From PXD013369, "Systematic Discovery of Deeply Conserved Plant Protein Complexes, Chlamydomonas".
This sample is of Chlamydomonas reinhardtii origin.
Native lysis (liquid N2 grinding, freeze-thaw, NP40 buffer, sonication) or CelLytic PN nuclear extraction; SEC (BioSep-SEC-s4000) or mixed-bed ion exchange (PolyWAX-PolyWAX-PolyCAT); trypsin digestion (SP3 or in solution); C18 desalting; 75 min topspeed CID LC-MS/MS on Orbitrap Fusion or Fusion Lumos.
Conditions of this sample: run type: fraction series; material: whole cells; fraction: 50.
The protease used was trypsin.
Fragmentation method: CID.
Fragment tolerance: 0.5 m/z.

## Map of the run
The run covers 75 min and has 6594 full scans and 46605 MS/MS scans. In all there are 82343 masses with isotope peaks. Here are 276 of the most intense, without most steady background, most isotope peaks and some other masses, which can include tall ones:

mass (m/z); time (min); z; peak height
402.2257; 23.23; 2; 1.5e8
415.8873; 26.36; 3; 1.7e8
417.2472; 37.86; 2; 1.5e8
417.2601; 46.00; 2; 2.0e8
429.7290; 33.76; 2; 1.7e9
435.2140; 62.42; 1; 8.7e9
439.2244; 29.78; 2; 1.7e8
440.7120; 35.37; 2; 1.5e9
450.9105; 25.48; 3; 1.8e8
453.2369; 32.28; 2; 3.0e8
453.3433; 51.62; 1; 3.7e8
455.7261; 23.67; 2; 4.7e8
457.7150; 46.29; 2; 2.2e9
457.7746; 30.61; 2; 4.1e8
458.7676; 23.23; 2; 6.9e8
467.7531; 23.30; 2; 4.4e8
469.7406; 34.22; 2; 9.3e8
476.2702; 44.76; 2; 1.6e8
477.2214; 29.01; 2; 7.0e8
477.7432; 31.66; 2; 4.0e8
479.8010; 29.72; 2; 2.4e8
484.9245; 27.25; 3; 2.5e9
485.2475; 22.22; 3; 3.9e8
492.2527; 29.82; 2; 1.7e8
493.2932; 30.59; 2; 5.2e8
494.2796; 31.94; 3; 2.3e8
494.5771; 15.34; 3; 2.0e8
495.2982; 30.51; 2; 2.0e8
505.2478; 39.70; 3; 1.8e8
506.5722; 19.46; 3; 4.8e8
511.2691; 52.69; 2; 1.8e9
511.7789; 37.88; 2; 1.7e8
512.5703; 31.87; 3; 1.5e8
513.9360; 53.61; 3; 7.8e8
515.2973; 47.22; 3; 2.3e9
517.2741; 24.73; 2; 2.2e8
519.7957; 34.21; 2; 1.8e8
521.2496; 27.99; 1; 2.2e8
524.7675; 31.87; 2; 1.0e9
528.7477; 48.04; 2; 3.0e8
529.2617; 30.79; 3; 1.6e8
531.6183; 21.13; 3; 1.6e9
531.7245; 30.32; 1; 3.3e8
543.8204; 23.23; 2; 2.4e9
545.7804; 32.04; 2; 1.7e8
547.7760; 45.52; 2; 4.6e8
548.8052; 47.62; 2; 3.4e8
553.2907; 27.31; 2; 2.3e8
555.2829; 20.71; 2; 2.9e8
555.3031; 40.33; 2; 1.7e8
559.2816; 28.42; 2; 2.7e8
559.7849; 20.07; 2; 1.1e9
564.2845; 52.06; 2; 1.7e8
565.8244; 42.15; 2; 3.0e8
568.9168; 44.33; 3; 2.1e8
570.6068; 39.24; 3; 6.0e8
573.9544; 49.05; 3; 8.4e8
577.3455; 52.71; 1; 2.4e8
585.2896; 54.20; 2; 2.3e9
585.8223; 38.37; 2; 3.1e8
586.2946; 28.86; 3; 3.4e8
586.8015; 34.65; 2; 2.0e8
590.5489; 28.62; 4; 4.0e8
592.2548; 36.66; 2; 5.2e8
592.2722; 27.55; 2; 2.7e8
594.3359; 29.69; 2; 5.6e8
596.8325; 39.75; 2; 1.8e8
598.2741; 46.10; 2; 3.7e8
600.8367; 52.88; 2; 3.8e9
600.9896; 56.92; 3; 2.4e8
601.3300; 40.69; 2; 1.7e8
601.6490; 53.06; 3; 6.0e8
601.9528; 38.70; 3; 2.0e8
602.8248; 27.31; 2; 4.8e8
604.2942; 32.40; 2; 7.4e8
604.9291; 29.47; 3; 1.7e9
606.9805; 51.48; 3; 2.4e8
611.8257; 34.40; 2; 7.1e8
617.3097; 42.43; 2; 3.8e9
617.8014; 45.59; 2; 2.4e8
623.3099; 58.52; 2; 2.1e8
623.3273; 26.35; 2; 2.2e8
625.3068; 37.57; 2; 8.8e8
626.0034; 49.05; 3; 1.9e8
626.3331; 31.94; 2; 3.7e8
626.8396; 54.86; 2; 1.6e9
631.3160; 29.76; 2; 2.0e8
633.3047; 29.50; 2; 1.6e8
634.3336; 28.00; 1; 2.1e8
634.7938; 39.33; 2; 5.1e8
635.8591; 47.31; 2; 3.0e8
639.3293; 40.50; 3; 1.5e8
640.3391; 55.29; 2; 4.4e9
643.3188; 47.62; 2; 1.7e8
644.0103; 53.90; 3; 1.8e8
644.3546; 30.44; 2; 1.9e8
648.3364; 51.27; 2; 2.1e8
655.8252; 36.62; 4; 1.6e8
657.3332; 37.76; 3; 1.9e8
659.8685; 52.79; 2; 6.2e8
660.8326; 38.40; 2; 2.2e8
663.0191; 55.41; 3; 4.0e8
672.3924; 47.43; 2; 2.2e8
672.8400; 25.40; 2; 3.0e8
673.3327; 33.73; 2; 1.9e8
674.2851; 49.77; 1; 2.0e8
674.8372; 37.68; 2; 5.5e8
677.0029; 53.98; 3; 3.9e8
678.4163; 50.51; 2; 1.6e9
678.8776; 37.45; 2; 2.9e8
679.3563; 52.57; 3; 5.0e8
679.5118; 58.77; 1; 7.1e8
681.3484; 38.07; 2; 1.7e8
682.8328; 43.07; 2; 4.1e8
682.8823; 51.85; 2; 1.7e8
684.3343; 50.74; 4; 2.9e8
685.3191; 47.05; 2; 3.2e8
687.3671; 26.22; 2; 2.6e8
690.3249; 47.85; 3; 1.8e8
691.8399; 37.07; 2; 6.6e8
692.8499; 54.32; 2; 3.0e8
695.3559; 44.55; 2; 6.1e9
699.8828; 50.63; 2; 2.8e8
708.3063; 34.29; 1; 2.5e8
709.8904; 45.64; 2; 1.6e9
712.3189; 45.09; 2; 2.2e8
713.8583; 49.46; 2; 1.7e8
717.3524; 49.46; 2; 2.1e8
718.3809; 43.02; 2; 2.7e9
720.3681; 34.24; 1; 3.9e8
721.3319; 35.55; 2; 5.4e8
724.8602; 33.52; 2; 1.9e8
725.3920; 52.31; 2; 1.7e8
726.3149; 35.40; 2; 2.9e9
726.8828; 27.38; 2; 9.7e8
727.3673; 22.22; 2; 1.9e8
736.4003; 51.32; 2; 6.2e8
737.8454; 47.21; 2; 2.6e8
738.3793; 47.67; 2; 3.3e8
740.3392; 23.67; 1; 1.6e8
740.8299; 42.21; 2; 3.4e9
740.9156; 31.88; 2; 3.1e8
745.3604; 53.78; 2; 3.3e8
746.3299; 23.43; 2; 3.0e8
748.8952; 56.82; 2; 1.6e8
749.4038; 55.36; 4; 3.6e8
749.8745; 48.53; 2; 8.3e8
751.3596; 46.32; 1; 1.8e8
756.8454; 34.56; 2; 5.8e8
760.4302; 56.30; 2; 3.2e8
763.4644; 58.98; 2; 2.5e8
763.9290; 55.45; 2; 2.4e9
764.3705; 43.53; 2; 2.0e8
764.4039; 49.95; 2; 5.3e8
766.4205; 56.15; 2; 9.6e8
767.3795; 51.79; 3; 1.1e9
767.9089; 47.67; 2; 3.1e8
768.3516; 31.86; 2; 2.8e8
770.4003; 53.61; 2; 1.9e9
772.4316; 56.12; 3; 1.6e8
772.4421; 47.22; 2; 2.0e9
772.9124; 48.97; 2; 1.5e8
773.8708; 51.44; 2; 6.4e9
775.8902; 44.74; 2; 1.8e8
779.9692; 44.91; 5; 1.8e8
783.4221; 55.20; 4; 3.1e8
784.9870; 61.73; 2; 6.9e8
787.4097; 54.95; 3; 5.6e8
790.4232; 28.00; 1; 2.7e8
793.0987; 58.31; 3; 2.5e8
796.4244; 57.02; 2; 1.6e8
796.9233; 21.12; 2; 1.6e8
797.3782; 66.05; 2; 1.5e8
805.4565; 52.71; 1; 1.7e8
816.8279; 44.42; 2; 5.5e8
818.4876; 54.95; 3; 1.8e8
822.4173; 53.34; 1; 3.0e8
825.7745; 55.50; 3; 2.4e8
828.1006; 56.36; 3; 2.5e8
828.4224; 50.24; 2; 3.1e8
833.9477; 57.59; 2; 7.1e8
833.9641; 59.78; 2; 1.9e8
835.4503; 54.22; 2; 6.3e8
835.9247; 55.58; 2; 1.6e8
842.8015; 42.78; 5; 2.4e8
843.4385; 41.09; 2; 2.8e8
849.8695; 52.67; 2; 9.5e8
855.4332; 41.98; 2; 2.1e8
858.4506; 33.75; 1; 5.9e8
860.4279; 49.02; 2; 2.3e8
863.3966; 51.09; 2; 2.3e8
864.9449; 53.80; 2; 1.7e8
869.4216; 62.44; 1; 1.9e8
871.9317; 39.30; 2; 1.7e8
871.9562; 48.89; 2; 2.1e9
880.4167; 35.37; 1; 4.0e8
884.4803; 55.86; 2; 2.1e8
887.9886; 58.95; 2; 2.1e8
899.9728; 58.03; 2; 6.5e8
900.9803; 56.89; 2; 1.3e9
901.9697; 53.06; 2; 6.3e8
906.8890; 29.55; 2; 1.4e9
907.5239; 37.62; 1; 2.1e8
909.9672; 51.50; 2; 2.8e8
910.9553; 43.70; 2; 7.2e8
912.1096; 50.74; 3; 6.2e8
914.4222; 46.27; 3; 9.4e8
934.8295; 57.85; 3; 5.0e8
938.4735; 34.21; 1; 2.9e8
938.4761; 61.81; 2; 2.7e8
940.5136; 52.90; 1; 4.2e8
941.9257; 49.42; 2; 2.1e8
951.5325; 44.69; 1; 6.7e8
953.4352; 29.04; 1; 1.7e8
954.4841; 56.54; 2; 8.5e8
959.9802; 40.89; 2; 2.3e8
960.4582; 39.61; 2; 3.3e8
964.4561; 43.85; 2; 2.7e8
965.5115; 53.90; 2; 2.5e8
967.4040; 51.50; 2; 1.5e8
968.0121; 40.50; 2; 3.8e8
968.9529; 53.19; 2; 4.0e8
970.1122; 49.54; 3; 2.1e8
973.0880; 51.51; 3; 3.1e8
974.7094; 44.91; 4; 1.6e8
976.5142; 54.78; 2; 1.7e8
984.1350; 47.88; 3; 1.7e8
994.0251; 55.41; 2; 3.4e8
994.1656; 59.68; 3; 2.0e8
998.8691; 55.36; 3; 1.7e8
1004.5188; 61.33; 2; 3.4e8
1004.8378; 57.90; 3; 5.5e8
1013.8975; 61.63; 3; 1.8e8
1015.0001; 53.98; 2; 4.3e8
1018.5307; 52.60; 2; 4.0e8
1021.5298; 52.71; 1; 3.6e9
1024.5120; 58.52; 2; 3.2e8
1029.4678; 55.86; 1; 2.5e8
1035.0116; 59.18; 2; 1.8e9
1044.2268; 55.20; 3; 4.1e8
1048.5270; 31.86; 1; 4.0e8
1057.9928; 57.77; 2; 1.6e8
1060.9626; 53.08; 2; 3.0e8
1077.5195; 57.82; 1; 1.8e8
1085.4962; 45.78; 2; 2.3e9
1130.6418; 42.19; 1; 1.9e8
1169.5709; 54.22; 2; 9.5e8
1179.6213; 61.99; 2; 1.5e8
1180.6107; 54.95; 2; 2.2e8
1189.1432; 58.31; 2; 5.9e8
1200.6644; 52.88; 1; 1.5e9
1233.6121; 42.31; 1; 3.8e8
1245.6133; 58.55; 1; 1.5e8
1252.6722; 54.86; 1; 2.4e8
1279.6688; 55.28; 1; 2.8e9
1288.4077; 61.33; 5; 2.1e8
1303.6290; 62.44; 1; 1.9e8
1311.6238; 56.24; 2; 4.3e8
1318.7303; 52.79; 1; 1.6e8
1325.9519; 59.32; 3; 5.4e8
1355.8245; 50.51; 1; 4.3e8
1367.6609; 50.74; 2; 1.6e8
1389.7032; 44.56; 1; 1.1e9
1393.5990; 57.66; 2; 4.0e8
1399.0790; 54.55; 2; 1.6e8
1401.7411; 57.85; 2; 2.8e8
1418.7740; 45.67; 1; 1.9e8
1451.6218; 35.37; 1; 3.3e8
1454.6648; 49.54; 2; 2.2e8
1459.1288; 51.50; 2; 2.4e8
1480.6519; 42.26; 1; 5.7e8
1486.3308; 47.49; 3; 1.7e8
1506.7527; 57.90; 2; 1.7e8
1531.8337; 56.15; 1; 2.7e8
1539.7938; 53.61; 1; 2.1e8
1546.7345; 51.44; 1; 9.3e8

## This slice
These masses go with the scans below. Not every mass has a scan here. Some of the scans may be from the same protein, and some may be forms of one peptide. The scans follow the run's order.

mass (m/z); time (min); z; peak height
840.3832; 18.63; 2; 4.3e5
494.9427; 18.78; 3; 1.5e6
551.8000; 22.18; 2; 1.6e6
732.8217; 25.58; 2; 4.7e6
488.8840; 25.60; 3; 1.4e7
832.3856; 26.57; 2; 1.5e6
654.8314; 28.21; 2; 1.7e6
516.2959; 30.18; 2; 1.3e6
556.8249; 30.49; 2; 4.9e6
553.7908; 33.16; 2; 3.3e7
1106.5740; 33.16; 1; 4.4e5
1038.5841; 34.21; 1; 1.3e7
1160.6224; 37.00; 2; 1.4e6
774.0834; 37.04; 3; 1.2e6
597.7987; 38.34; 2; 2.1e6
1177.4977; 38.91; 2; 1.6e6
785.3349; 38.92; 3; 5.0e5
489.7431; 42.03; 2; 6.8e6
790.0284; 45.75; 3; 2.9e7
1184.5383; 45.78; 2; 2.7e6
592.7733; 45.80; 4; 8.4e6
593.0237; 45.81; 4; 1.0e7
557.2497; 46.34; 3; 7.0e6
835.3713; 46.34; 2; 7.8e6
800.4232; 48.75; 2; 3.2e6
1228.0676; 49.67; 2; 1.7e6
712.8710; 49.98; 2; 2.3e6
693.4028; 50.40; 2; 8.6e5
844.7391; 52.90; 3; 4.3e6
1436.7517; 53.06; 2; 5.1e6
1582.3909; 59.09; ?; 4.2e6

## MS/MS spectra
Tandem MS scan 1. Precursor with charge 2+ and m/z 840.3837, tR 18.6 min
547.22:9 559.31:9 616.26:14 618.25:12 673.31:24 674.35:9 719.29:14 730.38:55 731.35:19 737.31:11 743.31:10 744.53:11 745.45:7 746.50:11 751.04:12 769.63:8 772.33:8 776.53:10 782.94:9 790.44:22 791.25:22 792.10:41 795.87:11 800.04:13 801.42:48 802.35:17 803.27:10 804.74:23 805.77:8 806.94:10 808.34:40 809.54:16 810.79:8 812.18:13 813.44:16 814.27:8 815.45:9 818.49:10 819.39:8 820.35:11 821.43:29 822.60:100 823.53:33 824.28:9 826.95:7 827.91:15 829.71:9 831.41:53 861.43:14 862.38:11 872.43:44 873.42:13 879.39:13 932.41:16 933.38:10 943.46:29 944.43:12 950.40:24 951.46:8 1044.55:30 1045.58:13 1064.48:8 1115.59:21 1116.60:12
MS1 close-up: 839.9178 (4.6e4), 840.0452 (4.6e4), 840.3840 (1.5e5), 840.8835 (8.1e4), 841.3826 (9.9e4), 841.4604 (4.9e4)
Suggested sequence: GMM[Oxidation]TGAATAAAGGGGGGAAAR, probability 70%; or GM[Oxidation]MTGAATAAAGGGGGGAAAR, probability 25%
Same sequence; the site is what is uncertain.
Annotation (first sequence):
547.22 b6-H2O
559.31 y7
616.26 y8
618.25 b7-H2O
673.31 y9
674.35 y9 isotope
719.29 b8-H2O
730.38 y10
731.35 y10 isotope
737.31 b8
746.50 y19 2+
801.42 y11
802.35 y11 isotope
808.34 b9
809.54 b9 isotope
831.41 prec-H2O 2+
872.43 y12
873.42 y12 isotope
879.39 b10
932.41 b11-H2O
933.38 b11-H2O isotope
943.46 y13
944.43 y13 isotope
950.40 b11
951.46 b11 isotope
1044.55 y14
1045.58 y14 isotope
1064.48 b13
1115.59 y15
1116.60 y15 isotope

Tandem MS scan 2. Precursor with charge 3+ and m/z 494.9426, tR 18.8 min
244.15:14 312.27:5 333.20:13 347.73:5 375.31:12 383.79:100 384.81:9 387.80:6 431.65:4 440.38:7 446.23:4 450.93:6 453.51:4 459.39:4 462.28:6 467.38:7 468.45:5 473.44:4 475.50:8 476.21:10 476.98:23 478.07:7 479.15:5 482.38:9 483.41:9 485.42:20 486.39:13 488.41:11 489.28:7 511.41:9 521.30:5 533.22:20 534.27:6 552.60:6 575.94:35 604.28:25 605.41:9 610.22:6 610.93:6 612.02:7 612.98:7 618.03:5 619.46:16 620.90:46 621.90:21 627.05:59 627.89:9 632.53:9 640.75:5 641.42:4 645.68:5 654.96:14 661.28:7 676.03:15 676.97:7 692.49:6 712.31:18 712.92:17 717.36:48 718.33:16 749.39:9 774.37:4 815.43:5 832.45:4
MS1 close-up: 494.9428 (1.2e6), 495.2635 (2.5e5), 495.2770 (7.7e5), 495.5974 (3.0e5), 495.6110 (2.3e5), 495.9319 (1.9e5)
Suggested sequence: RRPQIDIAAESAR, probability 99%
Annotation:
333.20 y3
383.79 b6 2+
440.38 b7 2+
462.28 y4
473.44 y9 2+
476.21 b8 2+
511.41 b9 2+
521.30 b4-NH3
533.22 y5
534.27 y5 isotope
575.94 b10 2+
604.28 y6
605.41 y6 isotope
619.46 b11 2+
654.96 b12 2+ or y12-H2O 2+
717.36 y7
718.33 y7 isotope
832.45 y8

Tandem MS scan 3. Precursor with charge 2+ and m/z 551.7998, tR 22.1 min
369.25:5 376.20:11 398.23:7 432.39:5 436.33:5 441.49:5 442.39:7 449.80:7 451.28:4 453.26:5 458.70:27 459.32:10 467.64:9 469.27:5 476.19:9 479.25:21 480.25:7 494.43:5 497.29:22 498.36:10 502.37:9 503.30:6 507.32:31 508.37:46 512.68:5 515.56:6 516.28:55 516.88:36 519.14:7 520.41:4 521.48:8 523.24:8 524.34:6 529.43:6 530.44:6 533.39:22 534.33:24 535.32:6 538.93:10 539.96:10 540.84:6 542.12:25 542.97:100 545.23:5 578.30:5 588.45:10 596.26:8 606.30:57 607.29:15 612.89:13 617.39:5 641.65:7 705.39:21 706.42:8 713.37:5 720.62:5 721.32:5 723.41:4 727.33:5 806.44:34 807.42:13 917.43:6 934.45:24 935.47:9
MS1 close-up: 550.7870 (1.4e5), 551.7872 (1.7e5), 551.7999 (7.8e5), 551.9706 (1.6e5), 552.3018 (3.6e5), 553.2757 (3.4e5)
Suggested sequence: APQTVVMSAAK, probability 99%
Annotation:
376.20 y4
398.23 b4
469.27 a5
479.25 b5-H2O
497.29 b5
498.36 b5 isotope
507.32 y5
516.28 y10 2+
542.97 prec-H2O 2+
578.30 b6-H2O
596.26 b6
606.30 y6
607.29 y6 isotope
705.39 y7
706.42 y7 isotope
727.33 b7
806.44 y8
807.42 y8 isotope
917.43 y9-NH3
934.45 y9
935.47 y9 isotope

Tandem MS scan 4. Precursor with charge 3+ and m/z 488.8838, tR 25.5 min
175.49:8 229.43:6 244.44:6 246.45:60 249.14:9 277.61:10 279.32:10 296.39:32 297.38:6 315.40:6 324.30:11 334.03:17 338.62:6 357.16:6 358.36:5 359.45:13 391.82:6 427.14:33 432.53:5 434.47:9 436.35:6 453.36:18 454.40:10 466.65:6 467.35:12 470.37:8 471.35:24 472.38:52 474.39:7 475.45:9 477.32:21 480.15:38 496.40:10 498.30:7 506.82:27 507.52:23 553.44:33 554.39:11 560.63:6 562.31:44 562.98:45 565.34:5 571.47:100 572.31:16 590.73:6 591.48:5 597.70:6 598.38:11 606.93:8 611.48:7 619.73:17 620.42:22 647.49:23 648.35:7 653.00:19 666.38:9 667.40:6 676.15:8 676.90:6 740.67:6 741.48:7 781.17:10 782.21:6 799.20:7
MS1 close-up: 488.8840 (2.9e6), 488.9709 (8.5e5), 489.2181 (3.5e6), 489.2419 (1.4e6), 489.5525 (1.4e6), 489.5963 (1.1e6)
Suggested sequence: C[Carbamidomethyl]YEC[Carbamidomethyl]GEIGHIAR, probability 99%
Annotation:
246.45 y2
296.39 a2
324.30 b2
334.03 y6 2+
359.45 y3
427.14 y8 2+
453.36 b3
496.40 y4
506.82 y9 2+
553.44 y5
554.39 y5 isotope
571.47 y10 2+
653.00 y11 2+

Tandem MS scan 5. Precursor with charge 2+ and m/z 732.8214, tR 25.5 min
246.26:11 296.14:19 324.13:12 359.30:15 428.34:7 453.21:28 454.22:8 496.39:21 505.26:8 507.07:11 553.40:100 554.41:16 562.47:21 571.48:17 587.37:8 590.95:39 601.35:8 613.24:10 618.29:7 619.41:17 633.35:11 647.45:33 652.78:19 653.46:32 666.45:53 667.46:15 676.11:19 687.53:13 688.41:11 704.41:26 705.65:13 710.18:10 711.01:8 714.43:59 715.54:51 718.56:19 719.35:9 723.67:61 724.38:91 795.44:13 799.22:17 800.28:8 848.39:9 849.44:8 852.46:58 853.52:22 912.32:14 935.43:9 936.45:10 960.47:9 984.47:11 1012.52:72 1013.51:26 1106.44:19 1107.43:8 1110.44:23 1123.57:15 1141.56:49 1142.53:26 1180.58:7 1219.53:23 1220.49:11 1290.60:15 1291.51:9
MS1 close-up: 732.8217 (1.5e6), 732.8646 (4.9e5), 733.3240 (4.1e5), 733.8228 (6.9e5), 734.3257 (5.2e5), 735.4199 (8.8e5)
Same neutral mass as scan 4, in a different charge state and at about the same time. Recurring here: that scan's b3, y2, y3, y4, y5, y9 2+, y10 2+ and y11 2+.
Suggested sequence: C[Carbamidomethyl]YEC[Carbamidomethyl]GEIGHIAR, probability 99%
Annotation:
246.26 y2
296.14 a2
324.13 b2
359.30 y3
453.21 b3
454.22 b3 isotope
496.39 y4
507.07 y9 2+
553.40 y5
554.41 y5 isotope
571.48 y10 2+
601.35 b10-H2O 2+
613.24 b4
652.78 y11 2+
666.45 y6
667.46 y6 isotope
723.67 prec-H2O 2+
795.44 y7
799.22 b6
800.28 b6 isotope
852.46 y8
853.52 y8 isotope
912.32 b7
1012.52 y9
1013.51 y9 isotope
1106.44 b9
1107.43 b9 isotope
1123.57 y10-H2O
1141.56 y10
1142.53 y10 isotope
1219.53 b10
1220.49 b10 isotope
1290.60 b11
1291.51 b11 isotope

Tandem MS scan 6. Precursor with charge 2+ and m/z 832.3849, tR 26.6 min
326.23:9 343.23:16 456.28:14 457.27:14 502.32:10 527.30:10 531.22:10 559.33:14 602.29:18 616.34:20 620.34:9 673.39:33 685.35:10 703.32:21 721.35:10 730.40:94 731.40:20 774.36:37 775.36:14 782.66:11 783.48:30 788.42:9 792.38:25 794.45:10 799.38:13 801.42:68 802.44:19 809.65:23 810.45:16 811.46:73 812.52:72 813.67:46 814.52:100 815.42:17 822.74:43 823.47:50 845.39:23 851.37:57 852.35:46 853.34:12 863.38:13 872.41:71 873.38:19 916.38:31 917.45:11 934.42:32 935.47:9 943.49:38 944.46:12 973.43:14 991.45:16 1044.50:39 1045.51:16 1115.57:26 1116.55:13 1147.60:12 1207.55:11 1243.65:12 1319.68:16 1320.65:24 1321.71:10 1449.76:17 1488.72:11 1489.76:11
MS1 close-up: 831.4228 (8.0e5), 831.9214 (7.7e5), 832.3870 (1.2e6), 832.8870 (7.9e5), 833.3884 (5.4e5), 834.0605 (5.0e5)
Suggested sequence: GMMTGAATAAAGGGGGGAAAR, probability 99%
Annotation:
502.32 y6
531.22 b6-H2O
559.33 y7
602.29 b7-H2O
616.34 y8
620.34 b7
673.39 y9
703.32 b8-H2O
721.35 b8
730.40 y10
731.40 y10 isotope
774.36 b9-H2O
775.36 b9-H2O isotope
792.38 b9
801.42 y11
802.44 y11 isotope
823.47 prec-H2O 2+
845.39 b10-H2O
863.38 b10
872.41 y12
873.38 y12 isotope
916.38 b11-H2O
917.45 b11-H2O isotope
934.42 b11
935.47 b11 isotope
943.49 y13
944.46 y13 isotope
973.43 b12-H2O
991.45 b12
1044.50 y14
1045.51 y14 isotope
1115.57 y15
1116.55 y15 isotope
1243.65 y17
1489.76 b20

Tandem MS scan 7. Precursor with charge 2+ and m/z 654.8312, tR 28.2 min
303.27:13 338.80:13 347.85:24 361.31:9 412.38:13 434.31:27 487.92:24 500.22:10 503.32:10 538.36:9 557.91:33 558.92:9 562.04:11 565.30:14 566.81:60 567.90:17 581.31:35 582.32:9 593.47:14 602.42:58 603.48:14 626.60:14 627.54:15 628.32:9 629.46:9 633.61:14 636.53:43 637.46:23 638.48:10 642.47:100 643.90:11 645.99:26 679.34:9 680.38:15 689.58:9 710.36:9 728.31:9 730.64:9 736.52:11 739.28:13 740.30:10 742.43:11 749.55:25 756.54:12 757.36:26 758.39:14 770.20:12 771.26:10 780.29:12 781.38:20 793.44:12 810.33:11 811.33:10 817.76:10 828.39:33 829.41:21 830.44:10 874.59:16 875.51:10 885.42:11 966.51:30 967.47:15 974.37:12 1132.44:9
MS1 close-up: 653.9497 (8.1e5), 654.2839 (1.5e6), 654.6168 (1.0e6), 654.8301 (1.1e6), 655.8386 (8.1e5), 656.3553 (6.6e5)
Suggested sequence: GEGVGQTVGYSVR, probability 90%
Annotation:
361.31 y3
562.04 y11 2+
581.31 y5
582.32 y5 isotope
626.60 y12 2+
629.46 b7
645.99 prec-H2O 2+
680.38 y6
710.36 b8-H2O
728.31 b8
781.38 y7
966.51 y9
967.47 y9 isotope

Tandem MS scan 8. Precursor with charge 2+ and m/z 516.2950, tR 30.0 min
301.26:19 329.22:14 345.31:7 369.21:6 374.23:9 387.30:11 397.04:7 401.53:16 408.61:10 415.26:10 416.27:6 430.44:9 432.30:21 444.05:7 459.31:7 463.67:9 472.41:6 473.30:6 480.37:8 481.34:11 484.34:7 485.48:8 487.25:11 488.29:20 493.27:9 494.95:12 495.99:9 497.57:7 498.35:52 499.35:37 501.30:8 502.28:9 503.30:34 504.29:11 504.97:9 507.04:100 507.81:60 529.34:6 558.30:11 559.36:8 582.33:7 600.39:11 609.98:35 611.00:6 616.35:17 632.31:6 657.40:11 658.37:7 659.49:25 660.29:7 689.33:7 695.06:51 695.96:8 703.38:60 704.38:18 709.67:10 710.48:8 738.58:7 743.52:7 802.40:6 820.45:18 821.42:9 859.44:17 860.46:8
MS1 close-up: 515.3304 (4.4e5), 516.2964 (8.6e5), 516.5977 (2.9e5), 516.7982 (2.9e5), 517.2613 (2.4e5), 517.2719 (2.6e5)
Suggested sequence: ATGVSLASVAR, probability 99%
Annotation:
301.26 a4
329.22 b4
345.31 y3
415.26 y4-NH3
416.27 b5
430.44 y9 2+
432.30 y4
501.30 a6
503.30 y5
504.29 y5 isotope
507.04 prec-H2O 2+
529.34 b6
582.33 b7-H2O
600.39 b7
616.35 y6
703.38 y7
704.38 y7 isotope
802.40 y8
859.44 y9
860.46 y9 isotope

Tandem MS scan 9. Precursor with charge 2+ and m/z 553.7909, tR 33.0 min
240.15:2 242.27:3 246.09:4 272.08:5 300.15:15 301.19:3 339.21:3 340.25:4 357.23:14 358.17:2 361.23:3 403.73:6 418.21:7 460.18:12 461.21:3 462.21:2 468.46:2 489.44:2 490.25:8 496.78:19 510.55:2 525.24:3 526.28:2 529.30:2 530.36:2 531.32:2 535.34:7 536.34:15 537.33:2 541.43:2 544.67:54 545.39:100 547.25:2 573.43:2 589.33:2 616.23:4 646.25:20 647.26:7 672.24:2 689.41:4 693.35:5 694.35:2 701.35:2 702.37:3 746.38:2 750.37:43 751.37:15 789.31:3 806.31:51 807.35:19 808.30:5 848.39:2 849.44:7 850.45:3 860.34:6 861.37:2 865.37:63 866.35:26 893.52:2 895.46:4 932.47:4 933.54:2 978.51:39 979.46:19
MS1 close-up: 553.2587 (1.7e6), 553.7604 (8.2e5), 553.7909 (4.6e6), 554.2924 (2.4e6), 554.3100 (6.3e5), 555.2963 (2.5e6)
Suggested sequence: KLDGFQGWR, probability 99%
Annotation:
242.27 b2
339.21 b3-H2O
340.25 b3-NH3
357.23 b3
358.17 b3 isotope
361.23 y2
418.21 y3
529.30 y4-NH3
544.67 prec-H2O 2+
672.24 b6-NH3
689.41 b6
693.35 y5
694.35 y5 isotope
746.38 b7
750.37 y6
751.37 y6 isotope
848.39 y7-NH3
865.37 y7
866.35 y7 isotope
932.47 b8
933.54 b8 isotope
978.51 y8
979.46 y8 isotope

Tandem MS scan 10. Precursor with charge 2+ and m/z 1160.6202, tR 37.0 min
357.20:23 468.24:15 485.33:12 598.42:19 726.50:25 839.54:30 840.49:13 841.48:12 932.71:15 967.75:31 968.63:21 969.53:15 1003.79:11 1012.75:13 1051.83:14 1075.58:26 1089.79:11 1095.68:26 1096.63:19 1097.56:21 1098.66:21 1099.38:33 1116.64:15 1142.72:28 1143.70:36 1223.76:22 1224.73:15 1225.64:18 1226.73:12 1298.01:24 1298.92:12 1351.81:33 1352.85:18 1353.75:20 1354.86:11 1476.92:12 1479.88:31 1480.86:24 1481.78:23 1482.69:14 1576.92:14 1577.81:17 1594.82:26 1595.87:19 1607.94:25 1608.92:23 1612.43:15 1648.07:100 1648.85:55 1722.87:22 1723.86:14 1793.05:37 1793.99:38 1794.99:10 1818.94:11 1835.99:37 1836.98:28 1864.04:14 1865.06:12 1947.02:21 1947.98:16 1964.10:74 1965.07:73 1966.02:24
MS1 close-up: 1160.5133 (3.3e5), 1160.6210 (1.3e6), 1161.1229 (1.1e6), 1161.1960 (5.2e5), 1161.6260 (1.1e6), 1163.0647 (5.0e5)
Suggested sequence: AATAAAAGQQQQQQQLQLQPLK, probability 99%
Annotation:
357.20 y3
468.24 y4-NH3
485.33 y4
598.42 y5
726.50 y6
839.54 y7
840.49 y7 isotope
841.48 b10
932.71 y16 2+
967.75 y8
968.63 y8 isotope
969.53 b11
1003.79 y18 2+
1089.79 y20 2+
1095.68 y9
1096.63 y9 isotope
1097.56 b12
1223.76 y10
1224.73 y10 isotope
1225.64 b13
1226.73 b13 isotope
1351.81 y11
1352.85 y11 isotope
1353.75 b14
1354.86 b14 isotope
1479.88 y12
1480.86 y12 isotope
1481.78 b15
1482.69 b15 isotope
1576.92 b16-H2O
1577.81 b16-NH3
1594.82 b16
1595.87 b16 isotope
1607.94 y13
1608.92 y13 isotope
1722.87 b17
1723.86 b17 isotope
1793.05 y15
1793.99 y15 isotope
1818.94 b18-NH3
1835.99 b18
1836.98 b18 isotope
1864.04 y16
1865.06 y16 isotope
1947.02 b19-NH3
1947.98 b19-NH3 isotope
1964.10 b19
1965.07 b19 isotope

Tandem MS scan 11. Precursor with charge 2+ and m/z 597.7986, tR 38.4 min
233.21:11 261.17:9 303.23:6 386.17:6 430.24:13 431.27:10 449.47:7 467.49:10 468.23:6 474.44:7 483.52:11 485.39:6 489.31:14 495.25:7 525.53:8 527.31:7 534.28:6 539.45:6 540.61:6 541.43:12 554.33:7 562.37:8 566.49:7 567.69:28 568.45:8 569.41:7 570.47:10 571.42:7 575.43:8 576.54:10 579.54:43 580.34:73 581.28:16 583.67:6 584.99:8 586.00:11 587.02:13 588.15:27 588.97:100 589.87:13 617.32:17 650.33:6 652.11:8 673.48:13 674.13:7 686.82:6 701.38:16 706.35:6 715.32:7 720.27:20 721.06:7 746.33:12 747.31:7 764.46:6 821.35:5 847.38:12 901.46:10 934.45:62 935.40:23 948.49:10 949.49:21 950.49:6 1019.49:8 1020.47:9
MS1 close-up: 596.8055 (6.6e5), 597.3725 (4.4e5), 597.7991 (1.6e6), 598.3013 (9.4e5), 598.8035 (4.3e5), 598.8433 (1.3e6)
Suggested sequence: LFSTEQWQR, probability 99%
Annotation:
233.21 a2
261.17 b2
303.23 y2
489.31 y3
541.43 y8 2+
588.97 prec-H2O 2+
617.32 y4
706.35 b6
746.33 y5
747.31 y5 isotope
847.38 y6
934.45 y7
935.40 y7 isotope
1020.47 b8

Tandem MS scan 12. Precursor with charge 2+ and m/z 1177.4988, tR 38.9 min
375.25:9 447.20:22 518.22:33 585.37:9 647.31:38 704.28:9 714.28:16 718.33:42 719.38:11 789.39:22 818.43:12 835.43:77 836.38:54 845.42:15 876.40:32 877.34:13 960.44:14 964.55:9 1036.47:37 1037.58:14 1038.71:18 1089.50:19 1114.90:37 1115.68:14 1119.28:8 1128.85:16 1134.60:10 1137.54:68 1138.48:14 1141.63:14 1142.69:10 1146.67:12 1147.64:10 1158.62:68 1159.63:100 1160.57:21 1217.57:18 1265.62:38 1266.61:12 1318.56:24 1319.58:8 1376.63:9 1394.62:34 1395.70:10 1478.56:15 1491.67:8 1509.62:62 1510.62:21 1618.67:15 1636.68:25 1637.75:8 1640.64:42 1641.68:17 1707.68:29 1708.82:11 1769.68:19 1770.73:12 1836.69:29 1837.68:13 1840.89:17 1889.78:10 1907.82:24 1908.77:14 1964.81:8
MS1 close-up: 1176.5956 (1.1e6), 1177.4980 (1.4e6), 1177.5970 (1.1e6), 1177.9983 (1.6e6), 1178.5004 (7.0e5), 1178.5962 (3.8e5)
Suggested sequence: ALEEAAEMDEQTC[Carbamidomethyl]SAAEAGASGR, probability 99%
Annotation:
447.20 y5
518.22 y6
585.37 b6
647.31 y7
714.28 b7
718.33 y8
719.38 y8 isotope
789.39 y9
845.42 b8
876.40 y10
877.34 y10 isotope
960.44 b9
1036.47 y11
1037.58 y11 isotope
1089.50 b10
1137.54 y12
1138.48 y12 isotope
1217.57 b11
1265.62 y13
1266.61 y13 isotope
1318.56 b12
1319.58 b12 isotope
1376.63 y14-H2O
1394.62 y14
1395.70 y14 isotope
1478.56 b13
1491.67 y15-H2O
1509.62 y15
1510.62 y15 isotope
1618.67 b15-H2O
1636.68 b15
1637.75 b15 isotope
1640.64 y16
1641.68 y16 isotope
1707.68 b16
1708.82 b16 isotope
1769.68 y17
1770.73 y17 isotope
1836.69 b17
1837.68 b17 isotope
1840.89 y18
1889.78 b18-H2O
1907.82 b18
1908.77 b18 isotope
1964.81 b19

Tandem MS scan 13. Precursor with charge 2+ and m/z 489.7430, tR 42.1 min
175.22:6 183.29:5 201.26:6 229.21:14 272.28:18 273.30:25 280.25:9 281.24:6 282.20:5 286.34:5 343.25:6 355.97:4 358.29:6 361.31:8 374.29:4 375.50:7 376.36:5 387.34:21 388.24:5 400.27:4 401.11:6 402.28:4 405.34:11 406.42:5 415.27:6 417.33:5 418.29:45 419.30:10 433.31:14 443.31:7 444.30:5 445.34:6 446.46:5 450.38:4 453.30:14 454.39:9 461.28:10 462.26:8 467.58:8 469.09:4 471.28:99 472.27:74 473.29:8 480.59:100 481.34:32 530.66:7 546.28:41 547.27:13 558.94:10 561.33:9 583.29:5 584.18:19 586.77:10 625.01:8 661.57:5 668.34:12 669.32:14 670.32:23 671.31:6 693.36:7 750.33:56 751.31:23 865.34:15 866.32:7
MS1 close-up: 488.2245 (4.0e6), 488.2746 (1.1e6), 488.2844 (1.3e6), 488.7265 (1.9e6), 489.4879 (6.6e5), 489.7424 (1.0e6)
Compared with scan 9, this peptide measures about 128.10 Da lighter. Recurring here: that scan's y2, y3, y5, y6 and y7. Moved by the same mass: that scan's b3 to 229.21 (b2 here), b6 to 561.33 (b5 here).
Suggested sequence: LDGFQGWR, probability 99%
Annotation:
175.22 y1
201.26 a2
229.21 b2
286.34 b3
343.25 y2-H2O
361.31 y2
400.27 y3-H2O
415.27 b4-H2O
418.29 y3
419.30 y3 isotope
433.31 b4
480.59 prec-H2O 2+
546.28 y4
547.27 y4 isotope
561.33 b5
693.36 y5
750.33 y6
751.31 y6 isotope
865.34 y7
866.32 y7 isotope

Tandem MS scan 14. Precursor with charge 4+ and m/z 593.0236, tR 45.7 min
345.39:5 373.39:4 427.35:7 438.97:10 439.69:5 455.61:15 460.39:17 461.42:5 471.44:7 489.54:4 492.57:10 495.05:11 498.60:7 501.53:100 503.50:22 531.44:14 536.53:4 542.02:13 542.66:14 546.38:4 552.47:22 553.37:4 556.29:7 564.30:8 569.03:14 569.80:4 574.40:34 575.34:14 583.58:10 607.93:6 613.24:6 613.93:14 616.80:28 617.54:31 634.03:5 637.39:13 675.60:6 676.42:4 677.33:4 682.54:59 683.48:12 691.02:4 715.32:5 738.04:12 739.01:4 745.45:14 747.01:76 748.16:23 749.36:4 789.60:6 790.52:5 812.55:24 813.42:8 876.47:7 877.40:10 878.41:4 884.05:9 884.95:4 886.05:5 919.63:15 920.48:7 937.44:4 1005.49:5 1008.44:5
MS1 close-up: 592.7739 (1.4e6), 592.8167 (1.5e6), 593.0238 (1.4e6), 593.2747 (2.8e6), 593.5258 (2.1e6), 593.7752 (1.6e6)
Suggested sequence: KPPGFAFMEMEDDRDAADAVR via the M+1 peak, probability 99%
Annotation:
345.39 y3
438.97 b8 2+
455.61 y12 3+
460.39 y4
461.42 y4 isotope
495.05 y9 2+
503.50 b9 2+
531.44 y5
552.47 y10 2+
569.03 b10 2+
616.80 y11 2+
637.39 b17 3+
682.54 y12 2+
691.02 b12 2+
738.04 y13-H2O 2+
745.45 b7
747.01 y13 2+
812.55 y14 2+
876.47 b8
884.05 b15 2+
886.05 y15 2+
919.63 b16 2+
1005.49 b9

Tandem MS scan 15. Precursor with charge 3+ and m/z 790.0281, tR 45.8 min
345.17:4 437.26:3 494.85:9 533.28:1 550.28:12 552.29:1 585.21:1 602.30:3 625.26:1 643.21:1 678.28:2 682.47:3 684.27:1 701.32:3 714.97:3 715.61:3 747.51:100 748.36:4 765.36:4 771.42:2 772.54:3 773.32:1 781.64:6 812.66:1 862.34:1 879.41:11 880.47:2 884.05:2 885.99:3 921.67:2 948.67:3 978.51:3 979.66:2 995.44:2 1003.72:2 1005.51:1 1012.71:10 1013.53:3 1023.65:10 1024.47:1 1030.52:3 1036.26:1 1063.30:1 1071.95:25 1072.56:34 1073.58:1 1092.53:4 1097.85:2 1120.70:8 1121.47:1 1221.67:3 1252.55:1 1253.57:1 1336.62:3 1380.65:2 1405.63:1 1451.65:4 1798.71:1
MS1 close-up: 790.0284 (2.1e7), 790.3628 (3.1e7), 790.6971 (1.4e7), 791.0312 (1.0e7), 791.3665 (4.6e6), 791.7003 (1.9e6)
Suggested sequence: KPPGFAFMEMEDDRDAADAVR, probability 99%
Annotation:
345.17 y3
437.26 y8 2+
494.85 y9 2+
602.30 y6
885.99 y15 2+
1012.71 b18 2+
1023.65 y18 2+
1071.95 y19 2+
1120.70 y20 2+
1380.65 b12

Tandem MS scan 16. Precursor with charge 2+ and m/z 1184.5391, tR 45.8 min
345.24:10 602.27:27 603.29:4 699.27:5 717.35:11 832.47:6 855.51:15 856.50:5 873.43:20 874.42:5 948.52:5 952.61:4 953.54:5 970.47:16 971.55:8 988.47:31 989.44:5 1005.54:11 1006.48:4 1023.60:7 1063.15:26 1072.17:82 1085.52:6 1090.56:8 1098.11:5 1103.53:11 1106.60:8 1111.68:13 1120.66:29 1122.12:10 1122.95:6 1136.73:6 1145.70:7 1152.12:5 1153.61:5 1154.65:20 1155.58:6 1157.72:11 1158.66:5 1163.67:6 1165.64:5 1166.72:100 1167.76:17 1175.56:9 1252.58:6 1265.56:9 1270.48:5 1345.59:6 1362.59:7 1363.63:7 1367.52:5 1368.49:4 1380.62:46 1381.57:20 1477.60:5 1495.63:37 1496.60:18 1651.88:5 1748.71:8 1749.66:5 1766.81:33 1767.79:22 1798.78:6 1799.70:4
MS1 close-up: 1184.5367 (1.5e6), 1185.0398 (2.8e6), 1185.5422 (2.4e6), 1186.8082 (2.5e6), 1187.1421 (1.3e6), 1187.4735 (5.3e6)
Same neutral mass as scan 15, in a different charge state and at about the same time. The peaks in common include that scan's b12, y3, y6, y18 2+, y19 2+ and y20 2+.
Suggested sequence: KPPGFAFMEMEDDRDAADAVR, probability 99%
Annotation:
345.24 y3
602.27 y6
603.29 y6 isotope
699.27 y7-H2O
717.35 y7
855.51 y8-H2O
873.43 y8
874.42 y8 isotope
970.47 y9-H2O
971.55 y9-H2O isotope
988.47 y9
989.44 y9 isotope
1005.54 b9
1006.48 b9 isotope
1023.60 y18 2+
1063.15 y19-H2O 2+
1072.17 y19 2+
1085.52 y10-H2O
1103.53 y10
1111.68 y20-H2O 2+
1120.66 y20 2+
1136.73 b10
1175.56 prec-H2O 2+
1265.56 b11
1345.59 y12-H2O
1362.59 b12-H2O
1380.62 b12
1381.57 b12 isotope
1477.60 b13-H2O
1495.63 b13
1496.60 b13 isotope
1651.88 b14
1748.71 b15-H2O
1766.81 b15
1767.79 b15 isotope

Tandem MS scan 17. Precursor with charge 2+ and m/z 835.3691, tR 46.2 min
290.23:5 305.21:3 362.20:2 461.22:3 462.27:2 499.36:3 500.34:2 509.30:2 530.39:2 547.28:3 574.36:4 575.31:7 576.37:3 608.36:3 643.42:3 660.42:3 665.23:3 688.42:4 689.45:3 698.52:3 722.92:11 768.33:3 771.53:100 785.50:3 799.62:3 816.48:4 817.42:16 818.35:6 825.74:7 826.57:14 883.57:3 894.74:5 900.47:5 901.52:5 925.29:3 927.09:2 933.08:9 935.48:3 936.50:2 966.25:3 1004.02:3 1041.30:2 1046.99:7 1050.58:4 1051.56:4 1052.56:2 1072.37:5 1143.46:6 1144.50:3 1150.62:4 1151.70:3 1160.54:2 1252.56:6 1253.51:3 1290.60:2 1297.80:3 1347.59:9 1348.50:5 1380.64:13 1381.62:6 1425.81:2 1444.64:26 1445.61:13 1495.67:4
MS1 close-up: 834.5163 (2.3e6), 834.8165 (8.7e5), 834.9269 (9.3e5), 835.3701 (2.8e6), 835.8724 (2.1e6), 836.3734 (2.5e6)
Relative to scan 15, this peptide measures about 698.34 Da lighter. Shared peaks include that scan's b12. Moved by the same mass, divided by the ion's charge: scan 15's y19 2+ to 722.92 (y12 2+ here), y20 2+ to 771.53 (y13 2+ here).
Suggested sequence: KPPGFAFMEMEDDR, probability 99%
Annotation:
290.23 y2
305.21 b3-H2O
362.20 b4-H2O
499.36 a5
509.30 b5-H2O
665.23 y5
722.92 y12 2+
771.53 y13 2+
826.57 prec-H2O 2+
925.29 y7
1072.37 y8
1143.46 y9
1144.50 y9 isotope
1290.60 y10
1347.59 y11
1348.50 y11 isotope
1380.64 b12
1381.62 b12 isotope
1444.64 y12
1445.61 y12 isotope
1495.67 b13

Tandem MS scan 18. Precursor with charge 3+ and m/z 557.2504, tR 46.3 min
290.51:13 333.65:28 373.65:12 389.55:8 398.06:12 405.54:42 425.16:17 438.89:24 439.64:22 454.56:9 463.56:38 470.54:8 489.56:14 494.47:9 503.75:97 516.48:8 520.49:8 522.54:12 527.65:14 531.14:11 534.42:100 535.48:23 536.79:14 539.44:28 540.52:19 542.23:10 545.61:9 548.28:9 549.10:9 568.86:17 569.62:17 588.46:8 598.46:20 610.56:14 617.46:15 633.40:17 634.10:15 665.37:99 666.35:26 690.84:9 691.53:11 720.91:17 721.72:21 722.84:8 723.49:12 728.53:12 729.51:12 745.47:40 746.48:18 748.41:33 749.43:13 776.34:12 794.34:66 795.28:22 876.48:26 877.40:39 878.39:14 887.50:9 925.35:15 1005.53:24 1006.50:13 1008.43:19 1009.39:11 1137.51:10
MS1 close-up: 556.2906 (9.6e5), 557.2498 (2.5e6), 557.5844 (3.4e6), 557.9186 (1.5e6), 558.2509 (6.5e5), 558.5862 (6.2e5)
Suggested sequence: KPPGFAFMEMEDDR, probability 99%
Annotation:
438.89 b8 2+
463.56 y7 2+
494.47 b9-H2O 2+
534.42 y4
535.48 y4 isotope
536.79 y8 2+
568.86 b10 2+
598.46 b6
633.40 b11 2+
665.37 y5
666.35 y5 isotope
690.84 b12 2+
745.47 b7
746.48 b7 isotope
748.41 b13 2+
776.34 y6-H2O
794.34 y6
795.28 y6 isotope
876.48 b8
925.35 y7
1005.53 b9
1006.50 b9 isotope

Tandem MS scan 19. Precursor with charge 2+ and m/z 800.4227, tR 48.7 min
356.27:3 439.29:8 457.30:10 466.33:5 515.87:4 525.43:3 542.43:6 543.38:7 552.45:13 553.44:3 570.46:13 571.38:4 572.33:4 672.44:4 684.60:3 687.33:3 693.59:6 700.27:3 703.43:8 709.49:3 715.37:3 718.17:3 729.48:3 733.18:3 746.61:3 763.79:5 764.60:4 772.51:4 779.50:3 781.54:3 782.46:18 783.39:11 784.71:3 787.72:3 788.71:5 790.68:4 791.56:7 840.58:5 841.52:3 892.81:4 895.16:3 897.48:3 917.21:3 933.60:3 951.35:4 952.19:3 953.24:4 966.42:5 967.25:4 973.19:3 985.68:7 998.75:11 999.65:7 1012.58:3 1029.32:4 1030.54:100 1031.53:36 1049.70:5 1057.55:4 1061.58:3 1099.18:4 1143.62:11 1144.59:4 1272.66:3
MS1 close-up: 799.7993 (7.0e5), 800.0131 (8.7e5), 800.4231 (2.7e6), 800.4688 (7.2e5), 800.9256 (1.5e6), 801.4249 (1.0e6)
Suggested sequence: LTLELPETC[Carbamidomethyl]PVATR, probability 99%
Annotation:
439.29 b4-H2O
457.30 b4
525.43 y5-H2O
542.43 a5
543.38 y5
552.45 b5-H2O
553.44 b5-H2O isotope
570.46 b5
571.38 b5 isotope
572.33 y10 2+
703.43 y6
897.48 b8
1012.58 y9-H2O
1030.54 y9
1031.53 y9 isotope
1057.55 b9
1143.62 y10
1144.59 y10 isotope
1272.66 y11

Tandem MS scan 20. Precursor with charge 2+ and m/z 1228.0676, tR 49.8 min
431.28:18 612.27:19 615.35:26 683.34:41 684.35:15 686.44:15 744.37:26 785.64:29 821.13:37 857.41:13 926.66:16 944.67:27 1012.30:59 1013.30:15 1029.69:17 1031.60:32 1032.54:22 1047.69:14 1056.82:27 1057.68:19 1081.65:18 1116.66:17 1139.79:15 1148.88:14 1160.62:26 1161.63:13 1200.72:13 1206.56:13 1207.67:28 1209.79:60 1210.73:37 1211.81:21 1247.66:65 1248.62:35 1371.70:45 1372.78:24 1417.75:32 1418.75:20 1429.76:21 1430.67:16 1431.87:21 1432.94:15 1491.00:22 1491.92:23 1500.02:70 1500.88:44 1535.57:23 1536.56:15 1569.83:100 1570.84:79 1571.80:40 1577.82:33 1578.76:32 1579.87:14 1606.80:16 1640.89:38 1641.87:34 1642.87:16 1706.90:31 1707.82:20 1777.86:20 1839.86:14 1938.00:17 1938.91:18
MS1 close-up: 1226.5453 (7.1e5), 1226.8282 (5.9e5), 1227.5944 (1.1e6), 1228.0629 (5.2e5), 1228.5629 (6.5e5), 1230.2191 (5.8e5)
Suggested sequence: SAASSLC[Carbamidomethyl]AEC[Carbamidomethyl]GLSESSLEAIQAGR via the M+1 peak, probability 99%
Annotation:
431.28 y4
615.35 y6
744.37 y7
857.41 y8
944.67 y9
1031.60 y10
1032.54 y10 isotope
1139.79 y22-H2O 2+
1148.88 y22 2+
1160.62 y11
1161.63 y11 isotope
1207.67 b12
1247.66 y12
1248.62 y12 isotope
1417.75 y14
1418.75 y14 isotope
1577.82 y15
1578.76 y15 isotope
1706.90 y16
1707.82 y16 isotope
1777.86 y17
1839.86 b18
1938.00 y18
1938.91 y18 isotope

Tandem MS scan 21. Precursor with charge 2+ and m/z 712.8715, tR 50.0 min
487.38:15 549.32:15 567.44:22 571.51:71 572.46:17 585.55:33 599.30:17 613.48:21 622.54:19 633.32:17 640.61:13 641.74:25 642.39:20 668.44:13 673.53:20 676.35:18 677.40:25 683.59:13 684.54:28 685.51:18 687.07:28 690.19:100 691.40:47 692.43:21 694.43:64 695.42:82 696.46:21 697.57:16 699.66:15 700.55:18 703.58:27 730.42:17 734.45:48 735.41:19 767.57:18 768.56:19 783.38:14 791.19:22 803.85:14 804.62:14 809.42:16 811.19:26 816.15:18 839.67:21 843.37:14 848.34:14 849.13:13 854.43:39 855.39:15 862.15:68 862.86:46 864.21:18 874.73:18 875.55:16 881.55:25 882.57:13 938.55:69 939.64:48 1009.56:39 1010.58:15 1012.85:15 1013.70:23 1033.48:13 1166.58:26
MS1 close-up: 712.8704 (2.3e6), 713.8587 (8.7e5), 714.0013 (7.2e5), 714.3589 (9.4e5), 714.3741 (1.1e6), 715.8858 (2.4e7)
Suggested sequence: AALC[Carbamidomethyl]AGFYPSVLR, probability 99%
Annotation:
487.38 b5
571.51 y5
572.46 y5 isotope
585.55 y10 2+
677.40 y12 2+
734.45 y6
735.41 y6 isotope
854.43 b8
855.39 b8 isotope
881.55 y7
882.57 y7 isotope
938.55 y8
939.64 y8 isotope
1009.56 y9
1010.58 y9 isotope

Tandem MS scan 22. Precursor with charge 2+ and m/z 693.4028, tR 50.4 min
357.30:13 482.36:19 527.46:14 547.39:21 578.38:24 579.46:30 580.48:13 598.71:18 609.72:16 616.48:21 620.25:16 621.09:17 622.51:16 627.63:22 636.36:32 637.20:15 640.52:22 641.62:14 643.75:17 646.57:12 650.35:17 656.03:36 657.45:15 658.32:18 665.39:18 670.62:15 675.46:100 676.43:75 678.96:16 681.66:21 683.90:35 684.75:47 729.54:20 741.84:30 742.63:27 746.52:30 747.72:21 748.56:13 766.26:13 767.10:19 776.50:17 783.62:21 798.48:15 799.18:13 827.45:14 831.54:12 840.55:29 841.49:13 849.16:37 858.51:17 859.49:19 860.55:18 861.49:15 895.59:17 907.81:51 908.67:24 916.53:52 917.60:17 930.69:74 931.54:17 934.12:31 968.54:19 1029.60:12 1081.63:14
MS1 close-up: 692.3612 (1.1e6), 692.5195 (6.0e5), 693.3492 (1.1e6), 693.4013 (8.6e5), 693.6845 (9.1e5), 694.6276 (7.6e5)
Suggested sequence: TALALGIAQELGTK, probability 99%
Annotation:
357.30 b4
527.46 b6
547.39 y5
622.51 b7-H2O
640.52 b7
657.45 y6-H2O
675.46 y6
684.75 prec-H2O 2+
746.52 y7
859.49 y8
916.53 y9
917.60 y9 isotope
968.54 b10
1029.60 y10
1081.63 b11

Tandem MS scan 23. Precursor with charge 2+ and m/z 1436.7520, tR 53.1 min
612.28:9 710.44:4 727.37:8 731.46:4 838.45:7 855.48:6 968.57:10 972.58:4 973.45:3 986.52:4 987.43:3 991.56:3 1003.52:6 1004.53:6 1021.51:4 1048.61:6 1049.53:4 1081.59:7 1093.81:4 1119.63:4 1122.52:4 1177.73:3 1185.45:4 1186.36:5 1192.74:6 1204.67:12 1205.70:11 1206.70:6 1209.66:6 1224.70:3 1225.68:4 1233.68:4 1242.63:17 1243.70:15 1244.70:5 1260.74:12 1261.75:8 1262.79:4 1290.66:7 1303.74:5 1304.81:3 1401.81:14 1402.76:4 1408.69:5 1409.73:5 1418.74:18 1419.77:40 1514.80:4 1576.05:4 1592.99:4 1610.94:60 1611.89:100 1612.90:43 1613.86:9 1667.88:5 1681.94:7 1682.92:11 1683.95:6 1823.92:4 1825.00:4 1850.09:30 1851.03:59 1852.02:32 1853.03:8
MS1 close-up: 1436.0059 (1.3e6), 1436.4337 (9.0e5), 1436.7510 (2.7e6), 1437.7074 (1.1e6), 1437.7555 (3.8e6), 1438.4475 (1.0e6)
Suggested sequence: VNSTAAGGLSYPAAPPLVGVSC[Carbamidomethyl]SGLAAGGLR via the M+2 peak, probability 60%; or another sequence or form, probability 40%
Annotation:
1003.52 b11-H2O
1004.53 b11-NH3
1021.51 b11
1048.61 y11
1049.53 y11 isotope
1204.67 y13
1205.70 y13 isotope
1242.63 b14-H2O
1260.74 b14
1261.75 b14 isotope
1303.74 y14
1304.81 y14 isotope
1592.99 y17-H2O
1610.94 y17
1681.94 y18
1850.09 y20

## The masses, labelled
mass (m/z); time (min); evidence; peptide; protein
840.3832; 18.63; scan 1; GMM[Oxidation]TGAATAAAGGGGGGAAAR (site uncertain); Uncharacterized protein (A0A2K3D1X2)
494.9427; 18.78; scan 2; RRPQIDIAAESAR; Uncharacterized protein (A0A2K3D1X2)
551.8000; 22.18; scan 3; APQTVVMSAAK; Uncharacterized protein (A0A2K3D1X2)
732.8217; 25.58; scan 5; C[Carbamidomethyl]YEC[Carbamidomethyl]GEIGHIAR; Uncharacterized protein (A8J4I2)
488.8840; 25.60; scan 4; C[Carbamidomethyl]YEC[Carbamidomethyl]GEIGHIAR; Uncharacterized protein (A8J4I2)
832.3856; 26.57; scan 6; GMMTGAATAAAGGGGGGAAAR; Uncharacterized protein (A0A2K3D1X2)
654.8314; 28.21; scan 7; GEGVGQTVGYSVR; Uncharacterized protein (A0A2K3D1X2)
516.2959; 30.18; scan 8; ATGVSLASVAR; Uncharacterized protein (A0A2K3D1X2)
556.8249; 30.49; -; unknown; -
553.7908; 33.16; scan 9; KLDGFQGWR; Uncharacterized protein (A8J4I2)
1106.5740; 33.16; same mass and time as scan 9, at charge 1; KLDGFQGWR; Uncharacterized protein (A8J4I2)
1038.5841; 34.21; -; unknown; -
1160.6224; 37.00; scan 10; AATAAAAGQQQQQQQLQLQPLK; Uncharacterized protein (A0A2K3D1X2)
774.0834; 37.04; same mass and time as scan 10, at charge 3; AATAAAAGQQQQQQQLQLQPLK; Uncharacterized protein (A0A2K3D1X2)
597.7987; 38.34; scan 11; LFSTEQWQR; Uncharacterized protein (A0A2K3D1X2)
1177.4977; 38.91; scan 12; ALEEAAEMDEQTC[Carbamidomethyl]SAAEAGASGR; Uncharacterized protein (A0A2K3D1X2)
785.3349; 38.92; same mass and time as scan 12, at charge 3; ALEEAAEMDEQTC[Carbamidomethyl]SAAEAGASGR; Uncharacterized protein (A0A2K3D1X2)
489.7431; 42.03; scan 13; LDGFQGWR; Uncharacterized protein (A8J4I2)
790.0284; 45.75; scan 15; KPPGFAFMEMEDDRDAADAVR; Uncharacterized protein (A8J4I2)
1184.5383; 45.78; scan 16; KPPGFAFMEMEDDRDAADAVR; Uncharacterized protein (A8J4I2)
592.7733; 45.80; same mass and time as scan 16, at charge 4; KPPGFAFMEMEDDRDAADAVR; Uncharacterized protein (A8J4I2)
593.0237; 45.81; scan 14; KPPGFAFMEMEDDRDAADAVR via the M+1 peak; Uncharacterized protein (A8J4I2)
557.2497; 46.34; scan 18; KPPGFAFMEMEDDR; Uncharacterized protein (A8J4I2)
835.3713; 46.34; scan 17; KPPGFAFMEMEDDR; Uncharacterized protein (A8J4I2)
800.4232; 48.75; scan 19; LTLELPETC[Carbamidomethyl]PVATR; Uncharacterized protein (A0A2K3D1X2)
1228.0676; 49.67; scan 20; SAASSLC[Carbamidomethyl]AEC[Carbamidomethyl]GLSESSLEAIQAGR via the M+1 peak; Uncharacterized protein (A0A2K3D1X2)
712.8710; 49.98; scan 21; AALC[Carbamidomethyl]AGFYPSVLR; Uncharacterized protein (A0A2K3D1X2)
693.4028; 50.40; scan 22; TALALGIAQELGTK; RuvB-like helicase (A8J4W8)
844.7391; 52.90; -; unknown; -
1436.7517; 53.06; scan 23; VNSTAAGGLSYPAAPPLVGVSC[Carbamidomethyl]SGLAAGGLR via the M+2 peak (uncertain); Uncharacterized protein (A0A2K3D1X2), if the peptide is right
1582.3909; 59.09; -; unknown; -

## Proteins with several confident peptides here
- Scans 1, 2, 3, 6, 7, 8, 10, 11, 12, 19, 20 and 21: 11 peptides of Uncharacterized protein (CHLRE_12g492450v5, A0A2K3D1X2). These scans cover residues 305-315, 440-450, 535-548, 618-640, 703-715, 813-825, 890-911, 1210-1218, 1241-1261, 1405-1428 and 1484-1496 of its 1648 residues. Scan 23 may belong here too.
- Scans 4, 5, 9, 13, 14, 15, 16, 17 and 18: 5 peptides of Uncharacterized protein (CHLRE_09g408200v5, A8J4I2). These scans cover residues 37-66 and 104-115 of its 200 residues.